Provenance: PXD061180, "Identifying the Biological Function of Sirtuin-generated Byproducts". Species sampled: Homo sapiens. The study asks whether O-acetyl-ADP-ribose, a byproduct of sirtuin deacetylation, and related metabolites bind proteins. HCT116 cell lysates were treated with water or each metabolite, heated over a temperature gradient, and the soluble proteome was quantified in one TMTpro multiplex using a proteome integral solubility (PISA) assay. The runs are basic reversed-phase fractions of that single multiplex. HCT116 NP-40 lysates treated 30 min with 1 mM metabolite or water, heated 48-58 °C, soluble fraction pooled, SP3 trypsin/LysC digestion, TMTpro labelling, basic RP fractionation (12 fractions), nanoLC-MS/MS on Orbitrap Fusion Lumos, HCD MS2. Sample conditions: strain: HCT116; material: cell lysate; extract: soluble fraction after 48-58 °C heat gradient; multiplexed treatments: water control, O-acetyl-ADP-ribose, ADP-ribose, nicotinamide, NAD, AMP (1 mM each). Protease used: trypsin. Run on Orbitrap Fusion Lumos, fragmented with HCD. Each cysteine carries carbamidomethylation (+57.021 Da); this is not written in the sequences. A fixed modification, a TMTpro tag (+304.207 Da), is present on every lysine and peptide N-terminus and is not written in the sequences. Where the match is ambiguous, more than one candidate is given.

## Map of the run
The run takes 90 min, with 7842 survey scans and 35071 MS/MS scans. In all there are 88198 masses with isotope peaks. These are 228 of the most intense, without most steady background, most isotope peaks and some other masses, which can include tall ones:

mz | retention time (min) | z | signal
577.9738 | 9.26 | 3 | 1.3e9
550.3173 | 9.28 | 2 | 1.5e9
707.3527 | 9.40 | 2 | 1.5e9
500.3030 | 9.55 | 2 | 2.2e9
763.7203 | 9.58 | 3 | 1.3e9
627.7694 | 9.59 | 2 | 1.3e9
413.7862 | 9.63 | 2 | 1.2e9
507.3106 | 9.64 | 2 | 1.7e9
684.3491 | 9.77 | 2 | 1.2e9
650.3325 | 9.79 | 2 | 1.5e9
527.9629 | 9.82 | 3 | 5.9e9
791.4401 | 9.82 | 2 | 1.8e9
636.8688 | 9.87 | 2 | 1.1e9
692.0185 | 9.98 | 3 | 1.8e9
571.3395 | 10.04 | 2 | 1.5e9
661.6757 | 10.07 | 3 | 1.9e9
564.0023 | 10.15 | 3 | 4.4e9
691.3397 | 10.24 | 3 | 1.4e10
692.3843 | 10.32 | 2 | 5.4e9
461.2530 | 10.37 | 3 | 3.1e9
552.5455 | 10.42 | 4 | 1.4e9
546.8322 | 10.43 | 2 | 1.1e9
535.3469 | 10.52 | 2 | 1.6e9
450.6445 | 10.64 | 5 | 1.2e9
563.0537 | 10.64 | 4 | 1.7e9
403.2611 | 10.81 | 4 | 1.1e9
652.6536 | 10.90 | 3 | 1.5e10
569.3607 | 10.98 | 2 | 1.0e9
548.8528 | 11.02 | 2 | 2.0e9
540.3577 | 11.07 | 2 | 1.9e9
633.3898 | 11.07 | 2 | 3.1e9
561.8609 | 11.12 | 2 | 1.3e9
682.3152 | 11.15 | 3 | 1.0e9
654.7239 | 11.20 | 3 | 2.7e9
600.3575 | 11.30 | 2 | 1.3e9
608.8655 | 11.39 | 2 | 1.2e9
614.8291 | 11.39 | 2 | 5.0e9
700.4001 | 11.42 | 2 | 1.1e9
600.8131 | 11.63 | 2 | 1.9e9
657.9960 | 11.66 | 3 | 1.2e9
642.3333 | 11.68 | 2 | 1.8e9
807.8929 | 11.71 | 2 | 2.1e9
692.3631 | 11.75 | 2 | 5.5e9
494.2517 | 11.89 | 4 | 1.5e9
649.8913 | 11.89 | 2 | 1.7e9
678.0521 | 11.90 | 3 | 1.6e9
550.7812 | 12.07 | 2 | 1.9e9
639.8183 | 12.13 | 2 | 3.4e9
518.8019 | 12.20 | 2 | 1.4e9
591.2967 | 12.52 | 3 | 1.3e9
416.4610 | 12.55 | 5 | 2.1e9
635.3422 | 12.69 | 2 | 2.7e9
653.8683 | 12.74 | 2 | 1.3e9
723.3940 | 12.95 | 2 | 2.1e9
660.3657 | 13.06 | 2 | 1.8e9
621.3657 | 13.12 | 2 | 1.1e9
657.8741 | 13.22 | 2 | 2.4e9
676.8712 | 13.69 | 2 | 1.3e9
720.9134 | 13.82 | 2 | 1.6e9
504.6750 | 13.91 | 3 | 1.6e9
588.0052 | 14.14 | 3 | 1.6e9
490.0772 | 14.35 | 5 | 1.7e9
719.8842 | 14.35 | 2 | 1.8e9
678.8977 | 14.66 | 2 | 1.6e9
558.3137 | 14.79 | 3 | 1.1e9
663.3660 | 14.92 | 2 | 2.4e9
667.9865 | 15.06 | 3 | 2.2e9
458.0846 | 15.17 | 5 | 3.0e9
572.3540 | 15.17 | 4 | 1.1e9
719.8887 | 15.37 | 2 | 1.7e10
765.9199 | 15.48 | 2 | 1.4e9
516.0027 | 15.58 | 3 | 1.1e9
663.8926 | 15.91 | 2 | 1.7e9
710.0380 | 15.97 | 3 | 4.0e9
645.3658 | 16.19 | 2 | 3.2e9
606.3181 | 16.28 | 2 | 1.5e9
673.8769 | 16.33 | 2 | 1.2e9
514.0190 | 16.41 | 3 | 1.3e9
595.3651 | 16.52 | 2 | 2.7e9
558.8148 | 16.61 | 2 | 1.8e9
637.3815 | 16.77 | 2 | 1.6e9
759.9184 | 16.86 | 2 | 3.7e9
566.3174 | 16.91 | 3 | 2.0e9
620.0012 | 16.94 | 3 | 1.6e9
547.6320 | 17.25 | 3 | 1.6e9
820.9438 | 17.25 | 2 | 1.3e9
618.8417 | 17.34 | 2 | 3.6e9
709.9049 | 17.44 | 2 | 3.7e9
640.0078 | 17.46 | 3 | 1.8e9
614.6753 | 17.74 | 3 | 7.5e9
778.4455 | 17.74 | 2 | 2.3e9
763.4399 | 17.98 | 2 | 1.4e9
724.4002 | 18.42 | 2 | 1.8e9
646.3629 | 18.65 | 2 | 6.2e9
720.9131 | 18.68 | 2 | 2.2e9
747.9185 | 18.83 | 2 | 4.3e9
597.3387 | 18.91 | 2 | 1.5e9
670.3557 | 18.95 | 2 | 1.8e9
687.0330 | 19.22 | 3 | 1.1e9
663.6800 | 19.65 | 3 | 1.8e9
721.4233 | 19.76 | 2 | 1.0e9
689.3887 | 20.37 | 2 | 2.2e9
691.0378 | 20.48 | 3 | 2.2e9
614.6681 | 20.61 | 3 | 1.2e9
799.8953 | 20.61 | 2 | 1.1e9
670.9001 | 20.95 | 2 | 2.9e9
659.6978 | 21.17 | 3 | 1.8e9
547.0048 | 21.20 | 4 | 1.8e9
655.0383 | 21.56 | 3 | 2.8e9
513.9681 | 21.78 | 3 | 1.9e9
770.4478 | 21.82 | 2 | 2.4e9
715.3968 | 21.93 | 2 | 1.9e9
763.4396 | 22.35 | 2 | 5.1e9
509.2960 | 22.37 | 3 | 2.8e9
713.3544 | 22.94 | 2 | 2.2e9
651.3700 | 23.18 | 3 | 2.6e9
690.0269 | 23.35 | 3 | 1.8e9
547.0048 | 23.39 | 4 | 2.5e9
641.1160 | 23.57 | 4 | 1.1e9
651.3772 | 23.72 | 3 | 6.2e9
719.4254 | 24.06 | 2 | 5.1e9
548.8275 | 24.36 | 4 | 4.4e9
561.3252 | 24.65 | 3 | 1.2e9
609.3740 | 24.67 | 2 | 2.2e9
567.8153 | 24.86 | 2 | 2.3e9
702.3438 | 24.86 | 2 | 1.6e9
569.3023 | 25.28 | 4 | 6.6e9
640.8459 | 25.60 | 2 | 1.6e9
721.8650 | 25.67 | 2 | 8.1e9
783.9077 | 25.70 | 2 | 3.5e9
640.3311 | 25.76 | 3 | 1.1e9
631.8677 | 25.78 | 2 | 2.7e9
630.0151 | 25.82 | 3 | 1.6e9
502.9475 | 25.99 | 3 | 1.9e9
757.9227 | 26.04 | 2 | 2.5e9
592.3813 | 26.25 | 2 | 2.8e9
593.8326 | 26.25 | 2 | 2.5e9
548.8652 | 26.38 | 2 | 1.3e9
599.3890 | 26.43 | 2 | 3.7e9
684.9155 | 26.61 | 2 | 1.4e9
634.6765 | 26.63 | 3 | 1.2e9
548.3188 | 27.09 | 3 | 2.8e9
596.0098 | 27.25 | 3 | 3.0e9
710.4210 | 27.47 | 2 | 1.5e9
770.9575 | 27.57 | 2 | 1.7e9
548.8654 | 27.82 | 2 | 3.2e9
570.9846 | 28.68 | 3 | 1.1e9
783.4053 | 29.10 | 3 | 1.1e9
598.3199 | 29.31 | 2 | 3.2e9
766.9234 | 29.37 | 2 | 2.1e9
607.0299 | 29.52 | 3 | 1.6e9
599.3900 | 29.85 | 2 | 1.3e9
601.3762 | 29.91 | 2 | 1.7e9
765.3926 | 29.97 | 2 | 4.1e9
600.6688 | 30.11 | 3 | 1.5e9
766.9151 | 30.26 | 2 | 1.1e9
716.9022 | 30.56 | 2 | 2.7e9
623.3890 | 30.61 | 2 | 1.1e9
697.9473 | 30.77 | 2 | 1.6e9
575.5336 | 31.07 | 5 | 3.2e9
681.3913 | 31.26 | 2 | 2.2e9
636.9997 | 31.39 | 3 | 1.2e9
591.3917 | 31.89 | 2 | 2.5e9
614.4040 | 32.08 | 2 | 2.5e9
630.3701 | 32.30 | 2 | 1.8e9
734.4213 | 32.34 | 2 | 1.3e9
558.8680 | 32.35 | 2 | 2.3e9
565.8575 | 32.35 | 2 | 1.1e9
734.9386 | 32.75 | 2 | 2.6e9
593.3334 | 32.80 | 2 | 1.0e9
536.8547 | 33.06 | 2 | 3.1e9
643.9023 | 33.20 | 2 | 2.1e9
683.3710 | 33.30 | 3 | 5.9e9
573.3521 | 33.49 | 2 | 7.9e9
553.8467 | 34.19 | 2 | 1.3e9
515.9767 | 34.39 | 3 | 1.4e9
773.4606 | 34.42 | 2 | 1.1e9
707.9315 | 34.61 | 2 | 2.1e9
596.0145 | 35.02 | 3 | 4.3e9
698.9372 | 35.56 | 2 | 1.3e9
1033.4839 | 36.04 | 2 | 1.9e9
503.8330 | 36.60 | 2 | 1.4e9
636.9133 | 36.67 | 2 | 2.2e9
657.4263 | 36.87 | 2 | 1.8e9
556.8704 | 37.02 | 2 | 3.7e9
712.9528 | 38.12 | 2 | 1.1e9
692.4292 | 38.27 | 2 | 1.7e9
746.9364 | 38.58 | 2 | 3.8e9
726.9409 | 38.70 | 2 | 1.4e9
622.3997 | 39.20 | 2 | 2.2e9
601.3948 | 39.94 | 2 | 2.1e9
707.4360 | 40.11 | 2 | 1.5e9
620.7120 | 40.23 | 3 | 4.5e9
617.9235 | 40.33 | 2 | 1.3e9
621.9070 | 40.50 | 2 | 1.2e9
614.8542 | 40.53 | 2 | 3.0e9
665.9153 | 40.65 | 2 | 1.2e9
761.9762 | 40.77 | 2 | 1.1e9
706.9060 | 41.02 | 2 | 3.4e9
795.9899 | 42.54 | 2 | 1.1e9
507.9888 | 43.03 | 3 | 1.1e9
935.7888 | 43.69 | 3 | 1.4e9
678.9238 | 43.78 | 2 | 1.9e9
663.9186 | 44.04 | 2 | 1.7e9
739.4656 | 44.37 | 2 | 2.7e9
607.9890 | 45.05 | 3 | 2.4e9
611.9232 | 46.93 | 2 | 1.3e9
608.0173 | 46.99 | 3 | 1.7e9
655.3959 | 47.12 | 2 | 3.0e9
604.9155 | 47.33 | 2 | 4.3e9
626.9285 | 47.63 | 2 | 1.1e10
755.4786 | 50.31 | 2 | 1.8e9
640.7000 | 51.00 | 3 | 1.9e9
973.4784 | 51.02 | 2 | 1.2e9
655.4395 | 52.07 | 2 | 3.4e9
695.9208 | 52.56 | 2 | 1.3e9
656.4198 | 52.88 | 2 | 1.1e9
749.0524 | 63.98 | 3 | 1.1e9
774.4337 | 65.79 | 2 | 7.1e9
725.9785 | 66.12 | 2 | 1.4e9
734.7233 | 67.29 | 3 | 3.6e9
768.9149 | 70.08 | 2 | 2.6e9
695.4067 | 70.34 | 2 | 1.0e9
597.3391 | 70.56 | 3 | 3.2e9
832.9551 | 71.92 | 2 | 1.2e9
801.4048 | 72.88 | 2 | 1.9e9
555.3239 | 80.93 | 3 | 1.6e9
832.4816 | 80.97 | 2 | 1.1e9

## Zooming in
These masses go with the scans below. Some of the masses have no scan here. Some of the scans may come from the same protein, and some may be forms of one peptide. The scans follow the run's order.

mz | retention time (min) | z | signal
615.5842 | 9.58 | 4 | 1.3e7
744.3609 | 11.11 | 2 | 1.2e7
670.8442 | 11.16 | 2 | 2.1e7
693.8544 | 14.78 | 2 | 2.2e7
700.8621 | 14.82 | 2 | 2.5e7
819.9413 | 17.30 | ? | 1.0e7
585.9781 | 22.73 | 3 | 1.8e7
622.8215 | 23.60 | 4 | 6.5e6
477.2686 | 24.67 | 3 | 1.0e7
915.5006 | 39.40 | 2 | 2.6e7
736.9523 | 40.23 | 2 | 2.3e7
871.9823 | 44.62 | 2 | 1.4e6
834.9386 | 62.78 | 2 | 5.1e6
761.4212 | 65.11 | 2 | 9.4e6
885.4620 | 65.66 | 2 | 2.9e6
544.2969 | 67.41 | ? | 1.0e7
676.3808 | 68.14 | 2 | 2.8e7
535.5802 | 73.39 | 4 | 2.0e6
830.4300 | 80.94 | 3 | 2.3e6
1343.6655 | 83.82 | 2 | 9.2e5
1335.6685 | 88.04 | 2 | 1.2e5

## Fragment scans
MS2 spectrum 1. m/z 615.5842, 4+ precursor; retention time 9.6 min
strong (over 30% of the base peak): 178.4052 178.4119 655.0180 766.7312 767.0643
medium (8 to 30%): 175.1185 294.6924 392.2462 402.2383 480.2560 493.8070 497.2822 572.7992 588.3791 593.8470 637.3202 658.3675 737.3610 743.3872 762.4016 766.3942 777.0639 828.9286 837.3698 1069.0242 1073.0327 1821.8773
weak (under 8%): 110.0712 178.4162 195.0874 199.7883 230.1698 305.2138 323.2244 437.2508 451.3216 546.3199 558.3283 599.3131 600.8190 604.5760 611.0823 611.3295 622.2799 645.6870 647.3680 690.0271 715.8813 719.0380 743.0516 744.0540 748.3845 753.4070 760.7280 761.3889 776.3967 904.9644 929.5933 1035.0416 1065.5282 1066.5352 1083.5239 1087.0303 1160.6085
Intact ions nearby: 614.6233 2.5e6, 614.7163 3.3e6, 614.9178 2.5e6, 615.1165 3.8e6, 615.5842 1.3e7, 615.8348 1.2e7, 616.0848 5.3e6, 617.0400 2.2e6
Peptide call: SPGTRPEDEAEGKPPQR
Confidence: very high
Source protein: Sodium- and chloride-dependent taurine transporter (SLC6A6, P31641)
Identified fragments: 655.0180 b13+++; 572.7992 b8++; 828.9286 y12++; 658.3675 y9++; 497.2822 y4; 402.2383 b5++; 762.4016 b16+++; 175.1185 y1; 493.8070 y6++; 480.2560 y4-NH3; 737.3610 b11++; 392.2462 b1; 593.8470 y8++; 637.3202 b9++; 611.0823 precursor-H2O++++; 715.8813 y10++; 690.0271 y16+++; 611.3295 precursor-NH3++++; 546.3199 b3; 305.2138 intact tag; 647.3680 b4; 558.3283 y7++; 929.5933 y5

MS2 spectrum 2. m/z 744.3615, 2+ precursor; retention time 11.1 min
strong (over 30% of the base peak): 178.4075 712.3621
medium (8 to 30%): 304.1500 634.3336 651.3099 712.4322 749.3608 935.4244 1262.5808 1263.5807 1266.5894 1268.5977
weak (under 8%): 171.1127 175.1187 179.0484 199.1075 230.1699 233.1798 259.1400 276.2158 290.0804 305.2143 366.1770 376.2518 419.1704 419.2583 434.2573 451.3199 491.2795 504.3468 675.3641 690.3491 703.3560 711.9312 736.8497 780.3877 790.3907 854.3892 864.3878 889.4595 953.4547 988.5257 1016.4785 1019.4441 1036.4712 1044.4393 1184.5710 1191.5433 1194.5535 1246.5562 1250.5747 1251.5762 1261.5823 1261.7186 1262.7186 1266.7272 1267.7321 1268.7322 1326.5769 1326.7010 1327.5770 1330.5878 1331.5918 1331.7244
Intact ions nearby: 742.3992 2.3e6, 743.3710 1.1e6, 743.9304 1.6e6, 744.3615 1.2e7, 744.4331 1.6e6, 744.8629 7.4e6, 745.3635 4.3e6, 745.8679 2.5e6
Peptide call: M(+15.99)TADDVVCTR
Confidence: very high
Source protein: Cellular retinoic acid-binding protein 2 (CRABP2, P29373)
Identified fragments: 712.3621 precursor-CH4SO++; 634.3336 y5; 749.3608 y6; 935.4244 y8; 790.3907 b5-CH4SO; 1036.4712 y9; 175.1187 y1; 675.3641 b4-CH4SO; 889.4595 b6-CH4SO; 854.3892 b5; 419.1704 y3-NH3; 305.2143 intact tag; 1019.4441 y9-NH3; 366.1770 y6-H2O++; 953.4547 b6; 1194.5535 b8-H2O; 988.5257 b7-CH4SO; 259.1400 y2-NH3; 864.3878 y7

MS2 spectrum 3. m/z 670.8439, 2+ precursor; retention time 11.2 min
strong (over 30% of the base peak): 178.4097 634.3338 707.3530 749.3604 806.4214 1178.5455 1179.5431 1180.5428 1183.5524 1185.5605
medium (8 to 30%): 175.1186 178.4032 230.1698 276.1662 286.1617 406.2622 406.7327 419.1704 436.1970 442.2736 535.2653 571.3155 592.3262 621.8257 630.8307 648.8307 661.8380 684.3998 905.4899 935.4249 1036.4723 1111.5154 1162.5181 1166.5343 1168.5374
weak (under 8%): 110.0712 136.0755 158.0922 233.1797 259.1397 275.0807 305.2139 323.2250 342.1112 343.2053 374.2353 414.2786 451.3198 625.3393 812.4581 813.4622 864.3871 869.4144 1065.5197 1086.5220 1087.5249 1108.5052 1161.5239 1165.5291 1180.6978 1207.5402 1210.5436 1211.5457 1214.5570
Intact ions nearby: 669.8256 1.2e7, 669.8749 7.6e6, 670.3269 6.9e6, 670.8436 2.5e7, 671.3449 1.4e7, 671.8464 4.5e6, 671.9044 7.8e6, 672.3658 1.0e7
Against scan 2, this peptide measures about 147.04 Da lighter. Recurring here: scan 2's y1, y5, y6, y7 and y8. Moved by the same mass: scan 2's b5 to 707.3530 (b4 here), b6 to 806.4214 (b5 here).
Peptide call: TADDVVCTR
Confidence: very high
Source protein: Cellular retinoic acid-binding protein 2 (CRABP2, P29373)
Identified fragments: 634.3338 y5; 749.3604 y6; 707.3530 b4; 806.4214 b5; 175.1186 y1; 905.4899 b6; 419.1704 y3-NH3; 592.3262 b3; 935.4249 y8; 406.2622 b1; 535.2653 y4; 436.1970 y3; 276.1662 y2; 661.8380 precursor-H2O++; 259.1397 y2-NH3; 305.2139 intact tag; 864.3871 y7; 1065.5197 b7; 158.0922 y1-NH3

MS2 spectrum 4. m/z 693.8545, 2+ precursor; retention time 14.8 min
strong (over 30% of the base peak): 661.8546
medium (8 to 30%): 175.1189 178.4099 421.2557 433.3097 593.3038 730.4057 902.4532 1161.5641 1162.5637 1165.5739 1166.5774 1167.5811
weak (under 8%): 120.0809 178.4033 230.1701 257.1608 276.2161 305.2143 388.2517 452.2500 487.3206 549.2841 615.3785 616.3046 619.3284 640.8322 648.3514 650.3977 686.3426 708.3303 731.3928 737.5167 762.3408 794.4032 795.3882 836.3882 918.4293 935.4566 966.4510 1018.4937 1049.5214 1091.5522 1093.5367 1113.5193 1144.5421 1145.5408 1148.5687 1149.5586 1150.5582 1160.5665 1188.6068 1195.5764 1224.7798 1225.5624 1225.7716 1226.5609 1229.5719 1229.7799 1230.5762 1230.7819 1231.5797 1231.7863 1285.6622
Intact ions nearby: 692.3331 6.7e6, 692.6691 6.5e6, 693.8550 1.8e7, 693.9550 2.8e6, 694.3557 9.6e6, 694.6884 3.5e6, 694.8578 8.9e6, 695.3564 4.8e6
Peptide call: M(+15.99)VQDGDFVR
Confidence: very high
Source protein: Peptidyl-prolyl cis-trans isomerase FKBP10 (FKBP10, Q96AY3)
Identified fragments: 661.8546 precursor-CH4SO++; 593.3038 y5; 421.2557 y3; 902.4532 b6-CH4SO; 175.1189 y1; 730.4057 b4-CH4SO; 966.4510 b6; 935.4566 y8; 1049.5214 b7-CH4SO; 120.0809 imm(F); 794.4032 b4; 836.3882 y7; 305.2143 intact tag; 257.1608 y2-NH3; 487.3206 b2-CH4SO; 452.2500 b1; 615.3785 b3-CH4SO; 1113.5193 b7; 708.3303 y6; 918.4293 y8-NH3

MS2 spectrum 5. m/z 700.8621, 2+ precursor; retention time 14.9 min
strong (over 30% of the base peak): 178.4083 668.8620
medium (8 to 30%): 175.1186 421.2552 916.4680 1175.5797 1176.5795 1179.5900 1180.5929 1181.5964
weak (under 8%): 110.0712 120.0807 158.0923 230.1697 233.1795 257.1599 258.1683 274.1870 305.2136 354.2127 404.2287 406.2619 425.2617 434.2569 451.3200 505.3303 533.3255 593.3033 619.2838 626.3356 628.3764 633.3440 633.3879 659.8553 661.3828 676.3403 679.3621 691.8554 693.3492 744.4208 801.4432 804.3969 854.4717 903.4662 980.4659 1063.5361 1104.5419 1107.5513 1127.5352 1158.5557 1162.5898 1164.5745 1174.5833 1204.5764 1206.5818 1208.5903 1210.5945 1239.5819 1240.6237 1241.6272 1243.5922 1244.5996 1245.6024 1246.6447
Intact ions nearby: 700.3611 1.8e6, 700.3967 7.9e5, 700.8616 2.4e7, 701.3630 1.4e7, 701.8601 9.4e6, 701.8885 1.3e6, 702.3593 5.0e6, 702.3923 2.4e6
Peptide call: EVQM(+15.99)GDFVR
Confidence: very high
Source protein: Peptidyl-prolyl cis-trans isomerase FKBP10 (FKBP10, Q96AY3)
Identified fragments: 668.8620 precursor-CH4SO++; 421.2552 y3; 916.4680 b6-CH4SO; 175.1186 y1; 434.2569 b1; 903.4662 y8-CH4SO; 505.3303 a2; 661.3828 b3; 533.3255 b2; 980.4659 b6; 633.3879 a3; 1063.5361 b7-CH4SO; 593.3033 y5; 120.0807 imm(F); 305.2136 intact tag; 691.8554 precursor-H2O++; 406.2619 a1; 804.3969 y7-CH4SO; 257.1599 y2-NH3; 274.1870 y2; 1127.5352 b7; 744.4208 b4-CH4SO; 404.2287 y3-NH3; 1208.5903 b8-H2O; 676.3403 y6-CH4SO; 801.4432 b5-CH4SO; 158.0923 y1-NH3

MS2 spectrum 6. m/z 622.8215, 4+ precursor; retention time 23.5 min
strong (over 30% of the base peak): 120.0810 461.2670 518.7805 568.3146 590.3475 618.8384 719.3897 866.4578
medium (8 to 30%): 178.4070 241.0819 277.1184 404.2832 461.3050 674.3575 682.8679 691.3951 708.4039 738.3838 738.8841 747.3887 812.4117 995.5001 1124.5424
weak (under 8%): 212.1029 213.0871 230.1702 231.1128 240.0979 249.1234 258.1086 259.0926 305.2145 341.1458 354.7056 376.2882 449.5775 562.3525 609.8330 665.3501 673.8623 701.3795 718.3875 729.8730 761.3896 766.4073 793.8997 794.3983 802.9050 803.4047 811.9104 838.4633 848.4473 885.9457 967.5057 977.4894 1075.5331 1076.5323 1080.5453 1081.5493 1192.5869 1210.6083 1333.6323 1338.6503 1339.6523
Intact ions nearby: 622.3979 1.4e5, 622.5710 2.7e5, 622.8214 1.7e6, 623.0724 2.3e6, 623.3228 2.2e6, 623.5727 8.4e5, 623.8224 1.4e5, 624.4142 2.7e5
Peptide call: VGEEFEEQTVDGRPCK
Confidence: very high
Source protein: Cellular retinoic acid-binding protein 2 (CRABP2, P29373)
Identified fragments: 719.3897 b4; 120.0810 imm(F); 618.8384 y8++; 461.2670 y5++; 518.7805 y6++; 590.3475 b3; 866.4578 b5; 568.3146 y7++; 995.5001 b6; 682.8679 y9++; 404.2832 b1; 747.3887 y10++; 674.3575 y9-NH3++; 708.4039 y3; 277.1184 internal-EF; 691.3951 a4; 812.4117 y11++ M+1; 738.8841 y10-H2O++ M+1; 738.3838 y10-H2O++; 1124.5424 b7; 461.3050 b2; 241.0819 internal-EE-H2O; 673.8623 y9-H2O++; 803.4047 y11-NH3++; 811.9104 y11++; 838.4633 a5; 240.0979 internal-EQ-H2O; 249.1234 internal-EF-CO; 259.0926 internal-EE; 354.7056 y3++; 802.9050 y11-H2O++; 562.3525 a3; 305.2145 intact tag; 376.2882 a1; 967.5057 a6; 701.3795 b4-H2O; 848.4473 b5-H2O; 977.4894 b6-H2O; 258.1086 internal-EQ; 609.8330 y8-H2O++

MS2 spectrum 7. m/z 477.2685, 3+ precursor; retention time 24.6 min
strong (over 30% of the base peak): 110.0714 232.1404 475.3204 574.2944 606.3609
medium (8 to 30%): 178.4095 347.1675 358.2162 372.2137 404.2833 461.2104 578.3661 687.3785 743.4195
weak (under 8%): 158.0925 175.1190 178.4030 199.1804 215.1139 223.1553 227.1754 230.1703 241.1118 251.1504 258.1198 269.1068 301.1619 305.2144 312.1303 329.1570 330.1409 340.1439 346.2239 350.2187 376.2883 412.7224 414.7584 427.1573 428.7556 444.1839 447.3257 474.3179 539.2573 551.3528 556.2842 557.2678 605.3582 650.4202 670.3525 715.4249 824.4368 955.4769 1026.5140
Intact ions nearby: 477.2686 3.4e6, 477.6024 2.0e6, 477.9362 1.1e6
Peptide call: VAMHILNN(+0.98)GR
Confidence: very high
Source protein: Very long-chain specific acyl-CoA dehydrogenase, mitochondrial (ACADVL, P49748)
Identified fragments: 606.3609 b3; 110.0714 imm(H); 232.1404 y2; 475.3204 b2; 574.2944 y5; 372.2137 b4++; 687.3785 y6; 404.2833 b1; 347.1675 y3; 461.2104 y4; 578.3661 a3; 743.4195 b4; 444.1839 y4-NH3; 824.4368 y7; 175.1190 y1; 223.1553 internal-HI-CO; 1026.5140 y9; 330.1409 y3-NH3; 329.1570 y3-H2O; 376.2883 a1; 158.0925 y1-NH3; 557.2678 y5-NH3; 412.7224 y7++; 715.4249 a4; 215.1139 y2-NH3; 955.4769 y8; 251.1504 internal-HI; 428.7556 b5++; 305.2144 intact tag; 340.1439 internal-AMH; 199.1804 internal-IL-CO; 670.3525 y6-NH3; 269.1068 internal-MH; 241.1118 internal-MH-CO; 447.3257 a2; 227.1754 internal-IL

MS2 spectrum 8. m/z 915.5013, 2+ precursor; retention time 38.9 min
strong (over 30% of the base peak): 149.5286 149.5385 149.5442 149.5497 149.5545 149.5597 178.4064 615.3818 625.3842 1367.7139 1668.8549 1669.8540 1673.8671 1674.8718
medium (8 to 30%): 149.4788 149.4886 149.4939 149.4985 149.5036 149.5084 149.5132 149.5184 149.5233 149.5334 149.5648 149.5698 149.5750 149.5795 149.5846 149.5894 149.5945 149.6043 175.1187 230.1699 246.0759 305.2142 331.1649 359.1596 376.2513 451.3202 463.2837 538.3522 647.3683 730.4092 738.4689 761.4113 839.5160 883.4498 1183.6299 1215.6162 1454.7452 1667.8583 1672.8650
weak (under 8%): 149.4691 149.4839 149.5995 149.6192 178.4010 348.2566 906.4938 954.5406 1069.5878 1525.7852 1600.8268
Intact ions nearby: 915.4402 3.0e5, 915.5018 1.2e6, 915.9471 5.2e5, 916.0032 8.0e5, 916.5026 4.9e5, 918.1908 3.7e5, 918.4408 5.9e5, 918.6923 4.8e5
Peptide call: ASP(+15.99)AGGPLEDVVIER
Confidence: moderate
Source protein: Peptidyl-prolyl cis-trans isomerase FKBP10 (FKBP10, Q96AY3), if the peptide is right
Identified fragments: 1367.7139 y13; 615.3818 y5; 376.2513 b1; 1454.7452 y14; 463.2837 b2; 175.1187 y1; 1215.6162 b10; 761.4113 b6; 1183.6299 y11; 305.2142 intact tag; 730.4092 y6; 647.3683 b4; 906.4938 precursor-H2O++; 348.2566 a1; 1069.5878 y9

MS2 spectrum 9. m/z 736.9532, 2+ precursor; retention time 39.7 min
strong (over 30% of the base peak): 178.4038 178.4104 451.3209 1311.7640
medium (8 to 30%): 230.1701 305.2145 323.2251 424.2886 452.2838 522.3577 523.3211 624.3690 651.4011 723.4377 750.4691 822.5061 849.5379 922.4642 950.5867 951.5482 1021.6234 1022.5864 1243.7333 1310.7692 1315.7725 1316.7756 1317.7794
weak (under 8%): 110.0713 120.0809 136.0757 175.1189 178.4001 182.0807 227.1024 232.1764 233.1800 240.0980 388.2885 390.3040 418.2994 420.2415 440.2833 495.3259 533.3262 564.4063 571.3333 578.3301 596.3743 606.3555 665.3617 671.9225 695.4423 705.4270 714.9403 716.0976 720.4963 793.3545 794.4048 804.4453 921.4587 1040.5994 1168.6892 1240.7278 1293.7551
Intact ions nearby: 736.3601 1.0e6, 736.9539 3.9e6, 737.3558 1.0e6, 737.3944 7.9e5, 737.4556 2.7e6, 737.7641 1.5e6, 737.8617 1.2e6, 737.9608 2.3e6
Peptide call: FATVVEAK
Confidence: very high
Source protein: Very long-chain specific acyl-CoA dehydrogenase, mitochondrial (ACADVL, P49748)
Identified fragments: 451.3209 y1; 452.2838 b1; 723.4377 b4; 822.5061 b5; 951.5482 b6; 750.4691 y4; 624.3690 b3; 651.4011 y3; 522.3577 y2; 523.3211 b2; 1021.6234 y7; 950.5867 y6; 305.2145 intact tag; 1022.5864 b7; 849.5379 y5; 424.2886 a1; 705.4270 b4-H2O; 120.0809 imm(F); 606.3555 b3-H2O; 495.3259 a2; 695.4423 a4; 596.3743 a3

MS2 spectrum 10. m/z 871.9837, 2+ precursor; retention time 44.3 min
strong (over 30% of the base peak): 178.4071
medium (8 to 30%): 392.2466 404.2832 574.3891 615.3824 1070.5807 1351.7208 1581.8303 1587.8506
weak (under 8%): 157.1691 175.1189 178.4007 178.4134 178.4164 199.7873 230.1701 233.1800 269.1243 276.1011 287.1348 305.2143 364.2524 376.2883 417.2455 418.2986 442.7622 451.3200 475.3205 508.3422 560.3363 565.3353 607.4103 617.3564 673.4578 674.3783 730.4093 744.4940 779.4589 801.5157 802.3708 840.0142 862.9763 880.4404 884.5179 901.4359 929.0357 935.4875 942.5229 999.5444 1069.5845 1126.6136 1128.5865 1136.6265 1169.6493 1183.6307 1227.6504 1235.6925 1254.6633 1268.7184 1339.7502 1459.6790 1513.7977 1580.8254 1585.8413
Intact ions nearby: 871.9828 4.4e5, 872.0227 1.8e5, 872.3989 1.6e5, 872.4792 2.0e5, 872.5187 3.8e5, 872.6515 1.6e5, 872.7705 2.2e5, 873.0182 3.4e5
Peptide call: SPAGGPLEDVVIER
Confidence: very high
Source protein: Peptidyl-prolyl cis-trans isomerase FKBP10 (FKBP10, Q96AY3)
Identified fragments: 1351.7208 y13; 392.2466 b1; 615.3824 y5; 305.2143 intact tag; 175.1189 y1; 1128.5865 b9; 1183.6307 y11; 862.9763 precursor-H2O++; 674.3783 b5; 730.4093 y6; 364.2524 a1; 1126.6136 y10; 1254.6633 y12; 287.1348 y2-NH3; 1069.5845 y9; 617.3564 b4; 417.2455 y3; 884.5179 b7; 1227.6504 b10; 560.3363 b3

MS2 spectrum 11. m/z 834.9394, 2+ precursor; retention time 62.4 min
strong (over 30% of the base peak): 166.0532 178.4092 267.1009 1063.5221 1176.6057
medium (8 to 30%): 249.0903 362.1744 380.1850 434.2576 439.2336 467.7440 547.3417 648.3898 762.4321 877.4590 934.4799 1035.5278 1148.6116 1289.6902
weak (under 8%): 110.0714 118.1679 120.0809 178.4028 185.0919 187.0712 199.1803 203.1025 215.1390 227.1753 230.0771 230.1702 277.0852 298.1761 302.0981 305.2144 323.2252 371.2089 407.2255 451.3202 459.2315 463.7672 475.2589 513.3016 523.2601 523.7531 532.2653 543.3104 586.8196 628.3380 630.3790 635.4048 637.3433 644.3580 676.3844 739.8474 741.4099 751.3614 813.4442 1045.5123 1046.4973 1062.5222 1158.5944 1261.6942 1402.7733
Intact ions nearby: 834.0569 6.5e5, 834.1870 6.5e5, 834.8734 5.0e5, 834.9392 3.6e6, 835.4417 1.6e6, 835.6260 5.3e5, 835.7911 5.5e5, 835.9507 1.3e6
Peptide call: ELTNDGELILTM(+15.99)
Confidence: very high
Source protein: Cellular retinoic acid-binding protein 2 (CRABP2, P29373)
Identified fragments: 1063.5221 b7; 1176.6057 b8; 267.1009 y2; 166.0532 y1; 877.4590 b5; 1289.6902 b9; 547.3417 b2; 648.3898 b3; 934.4799 b6; 434.2576 b1; 362.1744 y3-H2O; 762.4321 b4; 380.1850 y3; 1035.5278 a7; 1148.6116 a8; 249.0903 y2-H2O; 203.1025 y2-CH4SO; 187.0712 internal-GE; 215.1390 internal-LT; 305.2144 intact tag; 1046.4973 b7-NH3; 199.1803 internal-LI-CO; 1261.6942 a9; 302.0981 internal-DGE; 1045.5123 b7-H2O; 1158.5944 b8-H2O; 1402.7733 b10; 475.2589 y4-H2O; 227.1753 internal-LI; 630.3790 b3-H2O; 230.0771 internal-ND

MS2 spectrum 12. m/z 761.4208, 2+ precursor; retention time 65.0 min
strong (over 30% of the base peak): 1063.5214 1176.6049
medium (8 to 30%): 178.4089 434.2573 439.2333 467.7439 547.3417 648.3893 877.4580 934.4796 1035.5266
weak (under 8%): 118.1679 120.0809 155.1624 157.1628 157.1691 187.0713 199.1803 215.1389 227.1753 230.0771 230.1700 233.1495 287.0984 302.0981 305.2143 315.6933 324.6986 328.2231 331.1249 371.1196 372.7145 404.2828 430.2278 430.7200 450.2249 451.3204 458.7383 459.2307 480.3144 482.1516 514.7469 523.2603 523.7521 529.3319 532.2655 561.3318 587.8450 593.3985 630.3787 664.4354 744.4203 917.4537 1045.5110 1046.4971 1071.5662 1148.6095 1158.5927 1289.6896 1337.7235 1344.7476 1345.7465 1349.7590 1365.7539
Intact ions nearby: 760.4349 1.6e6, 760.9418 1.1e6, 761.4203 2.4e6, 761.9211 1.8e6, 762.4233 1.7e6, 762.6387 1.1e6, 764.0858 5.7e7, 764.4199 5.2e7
Against scan 11, the neutral mass is about 147.04 Da lighter. Shared peaks include that scan's b1, b2, b3, b5, b6, b7, b8 and b9. Moved by the same mass: scan 11's y3 to 233.1495 (y2 here).
Peptide call: ELTNDGELILT
Confidence: very high
Source protein: Cellular retinoic acid-binding protein 2 (CRABP2, P29373)
Identified fragments: 1063.5214 b7; 1176.6049 b8; 877.4580 b5; 547.3417 b2; 648.3893 b3; 934.4796 b6; 434.2573 b1; 1035.5266 a7; 187.0713 internal-GE; 215.1389 y2-H2O; 199.1803 internal-LI-CO; 302.0981 internal-DGE; 233.1495 y2; 1148.6095 a8; 630.3787 b3-H2O; 1289.6896 b9; 227.1753 internal-LI; 230.0771 internal-ND; 1045.5110 b7-H2O; 1046.4971 b7-NH3; 328.2231 y3-H2O; 331.1249 internal-TND; 1071.5662 y10-NH3; 287.0984 internal-NDG; 305.2143 intact tag; 744.4203 b4-H2O; 529.3319 b2-H2O; 917.4537 b6-NH3; 1158.5927 b8-H2O

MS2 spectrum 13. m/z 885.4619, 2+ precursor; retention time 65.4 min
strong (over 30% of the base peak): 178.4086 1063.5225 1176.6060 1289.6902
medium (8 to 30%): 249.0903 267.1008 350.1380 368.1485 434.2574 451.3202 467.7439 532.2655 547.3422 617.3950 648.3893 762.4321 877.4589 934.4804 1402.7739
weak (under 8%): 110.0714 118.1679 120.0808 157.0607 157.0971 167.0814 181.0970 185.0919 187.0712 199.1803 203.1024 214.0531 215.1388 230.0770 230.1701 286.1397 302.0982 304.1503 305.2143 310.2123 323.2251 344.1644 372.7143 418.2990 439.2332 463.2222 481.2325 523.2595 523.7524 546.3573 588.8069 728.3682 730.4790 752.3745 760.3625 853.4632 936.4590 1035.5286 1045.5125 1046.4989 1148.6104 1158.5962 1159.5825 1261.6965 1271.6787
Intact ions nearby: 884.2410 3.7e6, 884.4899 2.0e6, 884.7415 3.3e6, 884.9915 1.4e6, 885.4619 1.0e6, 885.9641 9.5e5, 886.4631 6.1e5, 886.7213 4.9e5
Relative to scan 11, the neutral mass is about 101.05 Da heavier. Recurring here: scan 11's b3, b4, b5, b6, b7, b8, b9 and b10. Shifted by that mass: that scan's y1 to 267.1008 (y2 here), y2 to 368.1485 (y3 here), y3 to 481.2325 (y4 here).
Peptide call: ELTNDGELILTM(+15.99)T
Confidence: very high
Source protein: Cellular retinoic acid-binding protein 2 (CRABP2, P29373)
Identified fragments: 1063.5225 b7; 1176.6060 b8; 1289.6902 b9; 249.0903 y2-H2O; 877.4589 b5; 267.1008 y2; 368.1485 y3; 648.3893 b3; 547.3422 b2; 350.1380 y3-H2O; 934.4804 b6; 434.2574 b1; 1402.7739 b10; 762.4321 b4; 463.2222 y4-H2O; 1148.6104 a8; 853.4632 precursor-CH4SO++; 305.2143 intact tag; 203.1024 y2-CH4SO; 1261.6965 a9; 1035.5286 a7; 187.0712 internal-GE; 1045.5125 b7-H2O; 1158.5962 b8-H2O; 481.2325 y4; 304.1503 y3-CH4SO; 1046.4989 b7-NH3; 215.1388 internal-LT; 302.0982 internal-DGE; 1159.5825 b8-NH3; 1271.6787 b9-H2O; 230.0770 internal-ND

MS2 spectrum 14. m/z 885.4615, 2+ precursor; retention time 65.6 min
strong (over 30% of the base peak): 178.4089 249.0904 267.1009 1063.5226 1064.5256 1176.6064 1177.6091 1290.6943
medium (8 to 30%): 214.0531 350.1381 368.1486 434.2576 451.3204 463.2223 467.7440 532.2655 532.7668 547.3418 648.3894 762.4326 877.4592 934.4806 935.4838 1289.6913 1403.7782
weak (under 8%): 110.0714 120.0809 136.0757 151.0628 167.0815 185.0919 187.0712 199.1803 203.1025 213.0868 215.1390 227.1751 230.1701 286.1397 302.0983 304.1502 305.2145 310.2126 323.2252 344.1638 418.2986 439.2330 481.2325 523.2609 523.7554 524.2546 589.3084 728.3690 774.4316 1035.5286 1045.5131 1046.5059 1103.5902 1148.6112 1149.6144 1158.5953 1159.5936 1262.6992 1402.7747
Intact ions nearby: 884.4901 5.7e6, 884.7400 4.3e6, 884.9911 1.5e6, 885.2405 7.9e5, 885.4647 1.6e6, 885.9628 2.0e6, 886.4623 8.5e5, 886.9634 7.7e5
Same precursor as scan 13 and at about the same time. The peaks in common include scan 13's b6, b7, b8, b9, b10, y2, y3 and y4.
Peptide call: ELTNDGELILTM(+15.99)T
Confidence: very high
Source protein: Cellular retinoic acid-binding protein 2 (CRABP2, P29373)
Identified fragments: 1064.5256 b7 M+1; 1063.5226 b7; 1176.6064 b8; 249.0904 y2-H2O; 267.1009 y2; 877.4592 b5; 368.1486 y3; 547.3418 b2; 350.1381 y3-H2O; 1289.6913 b9; 648.3894 b3; 434.2576 b1; 935.4838 b6 M+1; 762.4326 b4; 934.4806 b6; 463.2223 y4-H2O; 203.1025 y2-CH4SO; 1035.5286 a7; 187.0712 internal-GE; 199.1803 internal-LI-CO; 304.1502 y3-CH4SO; 1046.5059 b7-NH3; 481.2325 y4; 215.1390 internal-LT; 302.0983 internal-DGE; 1148.6112 a8; 227.1751 internal-LI; 305.2145 intact tag; 1402.7747 b10; 1158.5953 b8-H2O; 1045.5131 b7-H2O

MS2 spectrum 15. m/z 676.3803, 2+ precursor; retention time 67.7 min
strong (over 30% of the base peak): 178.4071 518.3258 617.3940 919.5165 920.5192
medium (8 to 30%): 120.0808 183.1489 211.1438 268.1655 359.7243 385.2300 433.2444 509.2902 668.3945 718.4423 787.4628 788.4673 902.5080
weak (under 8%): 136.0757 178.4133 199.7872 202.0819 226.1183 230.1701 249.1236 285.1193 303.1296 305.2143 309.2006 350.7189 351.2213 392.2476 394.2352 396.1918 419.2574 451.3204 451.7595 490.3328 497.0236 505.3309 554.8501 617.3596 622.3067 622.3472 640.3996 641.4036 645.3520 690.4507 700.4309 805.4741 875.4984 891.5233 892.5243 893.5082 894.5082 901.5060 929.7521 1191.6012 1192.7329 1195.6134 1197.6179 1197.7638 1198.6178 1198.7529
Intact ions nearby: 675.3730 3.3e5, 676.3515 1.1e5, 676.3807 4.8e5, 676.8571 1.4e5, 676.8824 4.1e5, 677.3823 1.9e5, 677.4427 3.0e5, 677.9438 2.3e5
Peptide call: GGVVTSNPLGF
Confidence: very high
Source protein: Very long-chain specific acyl-CoA dehydrogenase, mitochondrial (ACADVL, P49748)
Identified fragments: 617.3940 b4; 919.5165 b7; 518.3258 b3; 433.2444 y4; 718.4423 b5; 787.4628 b6-H2O; 120.0808 imm(F); 268.1655 internal-PLG; 805.4741 b6; 901.5060 b7-H2O; 285.1193 internal-TSN-H2O; 490.3328 a3; 891.5233 a7; 305.2143 intact tag; 700.4309 b5-H2O; 303.1296 internal-TSN; 690.4507 a5; 419.2574 b2

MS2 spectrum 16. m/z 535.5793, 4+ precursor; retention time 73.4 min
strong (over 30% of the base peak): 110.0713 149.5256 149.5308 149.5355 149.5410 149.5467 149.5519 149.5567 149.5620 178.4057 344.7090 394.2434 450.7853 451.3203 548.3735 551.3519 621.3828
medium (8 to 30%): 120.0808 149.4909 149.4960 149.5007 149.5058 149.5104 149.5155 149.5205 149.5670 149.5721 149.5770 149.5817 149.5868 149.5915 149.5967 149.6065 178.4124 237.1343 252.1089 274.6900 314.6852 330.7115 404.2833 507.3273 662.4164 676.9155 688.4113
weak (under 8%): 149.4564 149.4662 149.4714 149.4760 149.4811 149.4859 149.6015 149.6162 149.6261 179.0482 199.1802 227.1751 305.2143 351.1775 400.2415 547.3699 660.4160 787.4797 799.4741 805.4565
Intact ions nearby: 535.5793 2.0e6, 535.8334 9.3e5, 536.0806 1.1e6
Peptide call: VFHVLLIDVHNPK
Confidence: very high
Source protein: Peptidyl-prolyl cis-trans isomerase FKBP10 (FKBP10, Q96AY3)
Identified fragments: 548.3735 y2; 110.0713 imm(H); 344.7090 b3++; 551.3519 b2; 621.3828 b8++; 394.2434 b4++; 450.7853 b5++; 451.3203 y1; 507.3273 b6++; 404.2833 b1; 688.4113 b3; 662.4164 y3; 252.1089 internal-HN; 237.1343 internal-HV; 274.6900 y2++; 676.9155 y9++; 120.0808 imm(F); 400.2415 y4++; 351.1775 internal-VHN; 227.1751 internal-LL; 799.4741 y4; 199.1802 internal-LL-CO; 787.4797 b4; 305.2143 intact tag; 660.4160 a3

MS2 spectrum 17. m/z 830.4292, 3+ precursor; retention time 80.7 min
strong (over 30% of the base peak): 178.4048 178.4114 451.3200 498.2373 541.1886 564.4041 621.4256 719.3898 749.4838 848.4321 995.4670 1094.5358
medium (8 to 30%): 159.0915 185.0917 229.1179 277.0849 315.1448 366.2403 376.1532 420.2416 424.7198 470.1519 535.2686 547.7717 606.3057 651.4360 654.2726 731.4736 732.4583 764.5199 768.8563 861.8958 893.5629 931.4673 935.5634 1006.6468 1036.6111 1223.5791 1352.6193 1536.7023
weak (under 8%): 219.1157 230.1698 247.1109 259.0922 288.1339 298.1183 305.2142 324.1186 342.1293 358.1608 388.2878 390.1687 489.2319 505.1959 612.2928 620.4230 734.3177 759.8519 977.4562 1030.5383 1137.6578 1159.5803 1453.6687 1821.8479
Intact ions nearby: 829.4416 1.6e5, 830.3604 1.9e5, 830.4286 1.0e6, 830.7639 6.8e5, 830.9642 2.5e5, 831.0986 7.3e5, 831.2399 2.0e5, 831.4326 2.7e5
Peptide call: N(+0.98)DALEM(+15.99)VEETTWQGLK
Confidence: very high
Source protein: Very long-chain specific acyl-CoA dehydrogenase, mitochondrial (ACADVL, P49748)
Identified fragments: 451.3200 y1; 621.4256 y3; 848.4321 b5; 719.3898 b4; 995.4670 b6; 749.4838 y4; 1094.5358 b7; 564.4041 y2; 935.5634 y5; 159.0915 imm(W); 732.4583 y4-NH3; 606.3057 b3; 420.2416 b1; 1223.5791 b8; 277.0849 internal-EM(+15.99); 1352.6193 b9; 535.2686 b2; 1036.6111 y6; 931.4673 b6-CH4SO; 229.1179 internal-VE; 1536.7023 b11-H2O; 376.1532 internal-EM(+15.99)V; 731.4736 y4-H2O; 315.1448 internal-WQ; 1030.5383 b7-CH4SO; 259.0922 internal-EE; 1137.6578 y7; 1159.5803 b8-CH4SO; 305.2142 intact tag; 288.1339 internal-TW; 219.1157 internal-M(+15.99)V-CO; 505.1959 internal-EM(+15.99)VE; 390.1687 internal-LEM(+15.99); 1453.6687 b10; 358.1608 internal-VEE; 977.4562 b6-H2O; 247.1109 internal-M(+15.99)V

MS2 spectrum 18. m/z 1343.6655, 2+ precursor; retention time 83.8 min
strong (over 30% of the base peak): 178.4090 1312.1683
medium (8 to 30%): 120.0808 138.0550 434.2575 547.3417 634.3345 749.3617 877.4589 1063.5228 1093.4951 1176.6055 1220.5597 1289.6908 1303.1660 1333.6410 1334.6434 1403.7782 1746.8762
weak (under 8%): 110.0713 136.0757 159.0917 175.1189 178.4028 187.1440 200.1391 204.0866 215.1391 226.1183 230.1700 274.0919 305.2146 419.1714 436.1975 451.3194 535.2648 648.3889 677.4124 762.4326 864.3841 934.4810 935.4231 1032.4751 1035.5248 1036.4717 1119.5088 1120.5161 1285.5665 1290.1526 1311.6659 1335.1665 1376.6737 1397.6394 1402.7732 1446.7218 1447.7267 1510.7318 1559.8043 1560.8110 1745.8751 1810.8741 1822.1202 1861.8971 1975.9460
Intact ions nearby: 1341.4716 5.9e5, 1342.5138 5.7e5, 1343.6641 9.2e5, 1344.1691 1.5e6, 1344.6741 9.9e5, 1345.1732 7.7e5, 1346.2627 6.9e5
Against scan 13, this peptide measures about 916.41 Da heavier. The peaks in common include scan 13's b3, b4, b5, b6, b7, b8, b9 and b10. Moved by the same mass: scan 13's y4 to 1397.6394 (y12 here).
Peptide call: ELTNDGELILTM(+15.99)TADDVVCTR
Confidence: very high
Source protein: Cellular retinoic acid-binding protein 2 (CRABP2, P29373)
Identified fragments: 877.4589 b5; 634.3345 y5; 434.2575 b1; 1176.6055 b8; 749.3617 y6; 1289.6908 b9; 1063.5228 b7; 1334.6434 y12-CH4SO M+1; 547.3417 b2; 1220.5597 y11-CH4SO; 1333.6410 y12-CH4SO; 1403.7782 b10 M+1; 1447.7267 y13-CH4SO M+1; 1402.7732 b10; 305.2146 intact tag; 648.3889 b3; 1745.8751 y16-CH4SO; 1311.6659 precursor-CH4SO++; 1446.7218 y13-CH4SO; 1560.8110 y14-CH4SO M+1; 175.1189 y1; 1397.6394 y12; 934.4810 b6; 1036.4717 y9; 935.4231 y8; 436.1975 y3; 535.2648 y4; 1120.5161 y10-CH4SO M+1; 762.4326 b4; 1559.8043 y14-CH4SO; 1035.5248 a7; 1119.5088 y10-CH4SO; 1510.7318 y13; 864.3841 y7; 419.1714 y3-NH3

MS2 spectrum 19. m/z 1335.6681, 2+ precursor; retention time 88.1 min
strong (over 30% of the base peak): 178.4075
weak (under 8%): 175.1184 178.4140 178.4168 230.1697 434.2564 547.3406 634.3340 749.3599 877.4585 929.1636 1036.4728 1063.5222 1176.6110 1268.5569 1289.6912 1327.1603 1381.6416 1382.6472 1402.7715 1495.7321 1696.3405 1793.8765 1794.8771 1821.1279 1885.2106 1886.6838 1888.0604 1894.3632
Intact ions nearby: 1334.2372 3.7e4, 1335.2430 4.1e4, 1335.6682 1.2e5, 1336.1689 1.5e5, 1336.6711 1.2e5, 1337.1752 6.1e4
Against scan 18, this peptide measures about 15.99 Da lighter. The peaks in common include that scan's b7, b8, b9, b10, y1, y5, y6 and y9. Moved by the same mass: scan 18's y12 to 1381.6416.
Peptide call: ELTNDGELILTMTADDVVCTR
Confidence: very high
Source protein: Cellular retinoic acid-binding protein 2 (CRABP2, P29373)
Identified fragments: 434.2564 b1; 877.4585 b5; 634.3340 y5; 749.3599 y6; 1382.6472 y12 M+1; 1381.6416 y12; 1063.5222 b7; 1176.6110 b8; 1289.6912 b9; 547.3406 b2; 1327.1603 precursor-NH3++; 1268.5569 y11; 1793.8765 y16; 1402.7715 b10; 1036.4728 y9; 175.1184 y1

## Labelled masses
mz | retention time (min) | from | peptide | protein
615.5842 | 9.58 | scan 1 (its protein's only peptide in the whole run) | SPGTRPEDEAEGKPPQR | SLC6A6 (rests on one peptide)
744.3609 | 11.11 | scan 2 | M(+15.99)TADDVVCTR | CRABP2
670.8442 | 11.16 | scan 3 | TADDVVCTR | CRABP2
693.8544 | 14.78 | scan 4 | M(+15.99)VQDGDFVR | FKBP10
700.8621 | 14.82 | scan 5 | EVQM(+15.99)GDFVR | FKBP10
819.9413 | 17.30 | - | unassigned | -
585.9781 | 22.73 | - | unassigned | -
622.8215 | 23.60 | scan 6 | VGEEFEEQTVDGRPCK | CRABP2
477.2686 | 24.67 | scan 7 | VAMHILNN(+0.98)GR | ACADVL
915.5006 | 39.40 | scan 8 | ASP(+15.99)AGGPLEDVVIER (uncertain) | FKBP10, if the peptide is right
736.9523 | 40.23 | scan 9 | FATVVEAK | ACADVL
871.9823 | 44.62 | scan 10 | SPAGGPLEDVVIER | FKBP10
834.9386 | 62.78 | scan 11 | ELTNDGELILTM(+15.99) | CRABP2
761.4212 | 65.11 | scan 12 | ELTNDGELILT | CRABP2
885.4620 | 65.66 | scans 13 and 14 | ELTNDGELILTM(+15.99)T | CRABP2
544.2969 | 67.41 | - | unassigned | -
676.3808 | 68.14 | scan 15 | GGVVTSNPLGF | ACADVL
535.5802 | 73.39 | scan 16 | VFHVLLIDVHNPK | FKBP10
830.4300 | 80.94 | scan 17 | N(+0.98)DALEM(+15.99)VEETTWQGLK | ACADVL
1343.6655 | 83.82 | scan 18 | ELTNDGELILTM(+15.99)TADDVVCTR | CRABP2
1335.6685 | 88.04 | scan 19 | ELTNDGELILTMTADDVVCTR | CRABP2

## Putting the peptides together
- Scans 2, 3, 6, 11, 12, 13, 14, 18 and 19: 7 peptides of Cellular retinoic acid-binding protein 2 (CRABP2, P29373). These scans cover residues 68-83 and 113-133 of its 138 residues.
- Scans 4, 5, 10 and 16: 4 peptides of Peptidyl-prolyl cis-trans isomerase FKBP10 (FKBP10, Q96AY3). These scans cover residues 35-48, 58-66, 170-178 and 253-265 of its 582 residues. Scan 8 may belong here too.
- Scans 7, 9, 15 and 17: 4 peptides of Very long-chain specific acyl-CoA dehydrogenase, mitochondrial (ACADVL, P49748). These scans cover residues 122-137, 332-341, 543-550 and 645-655 of its 655 residues.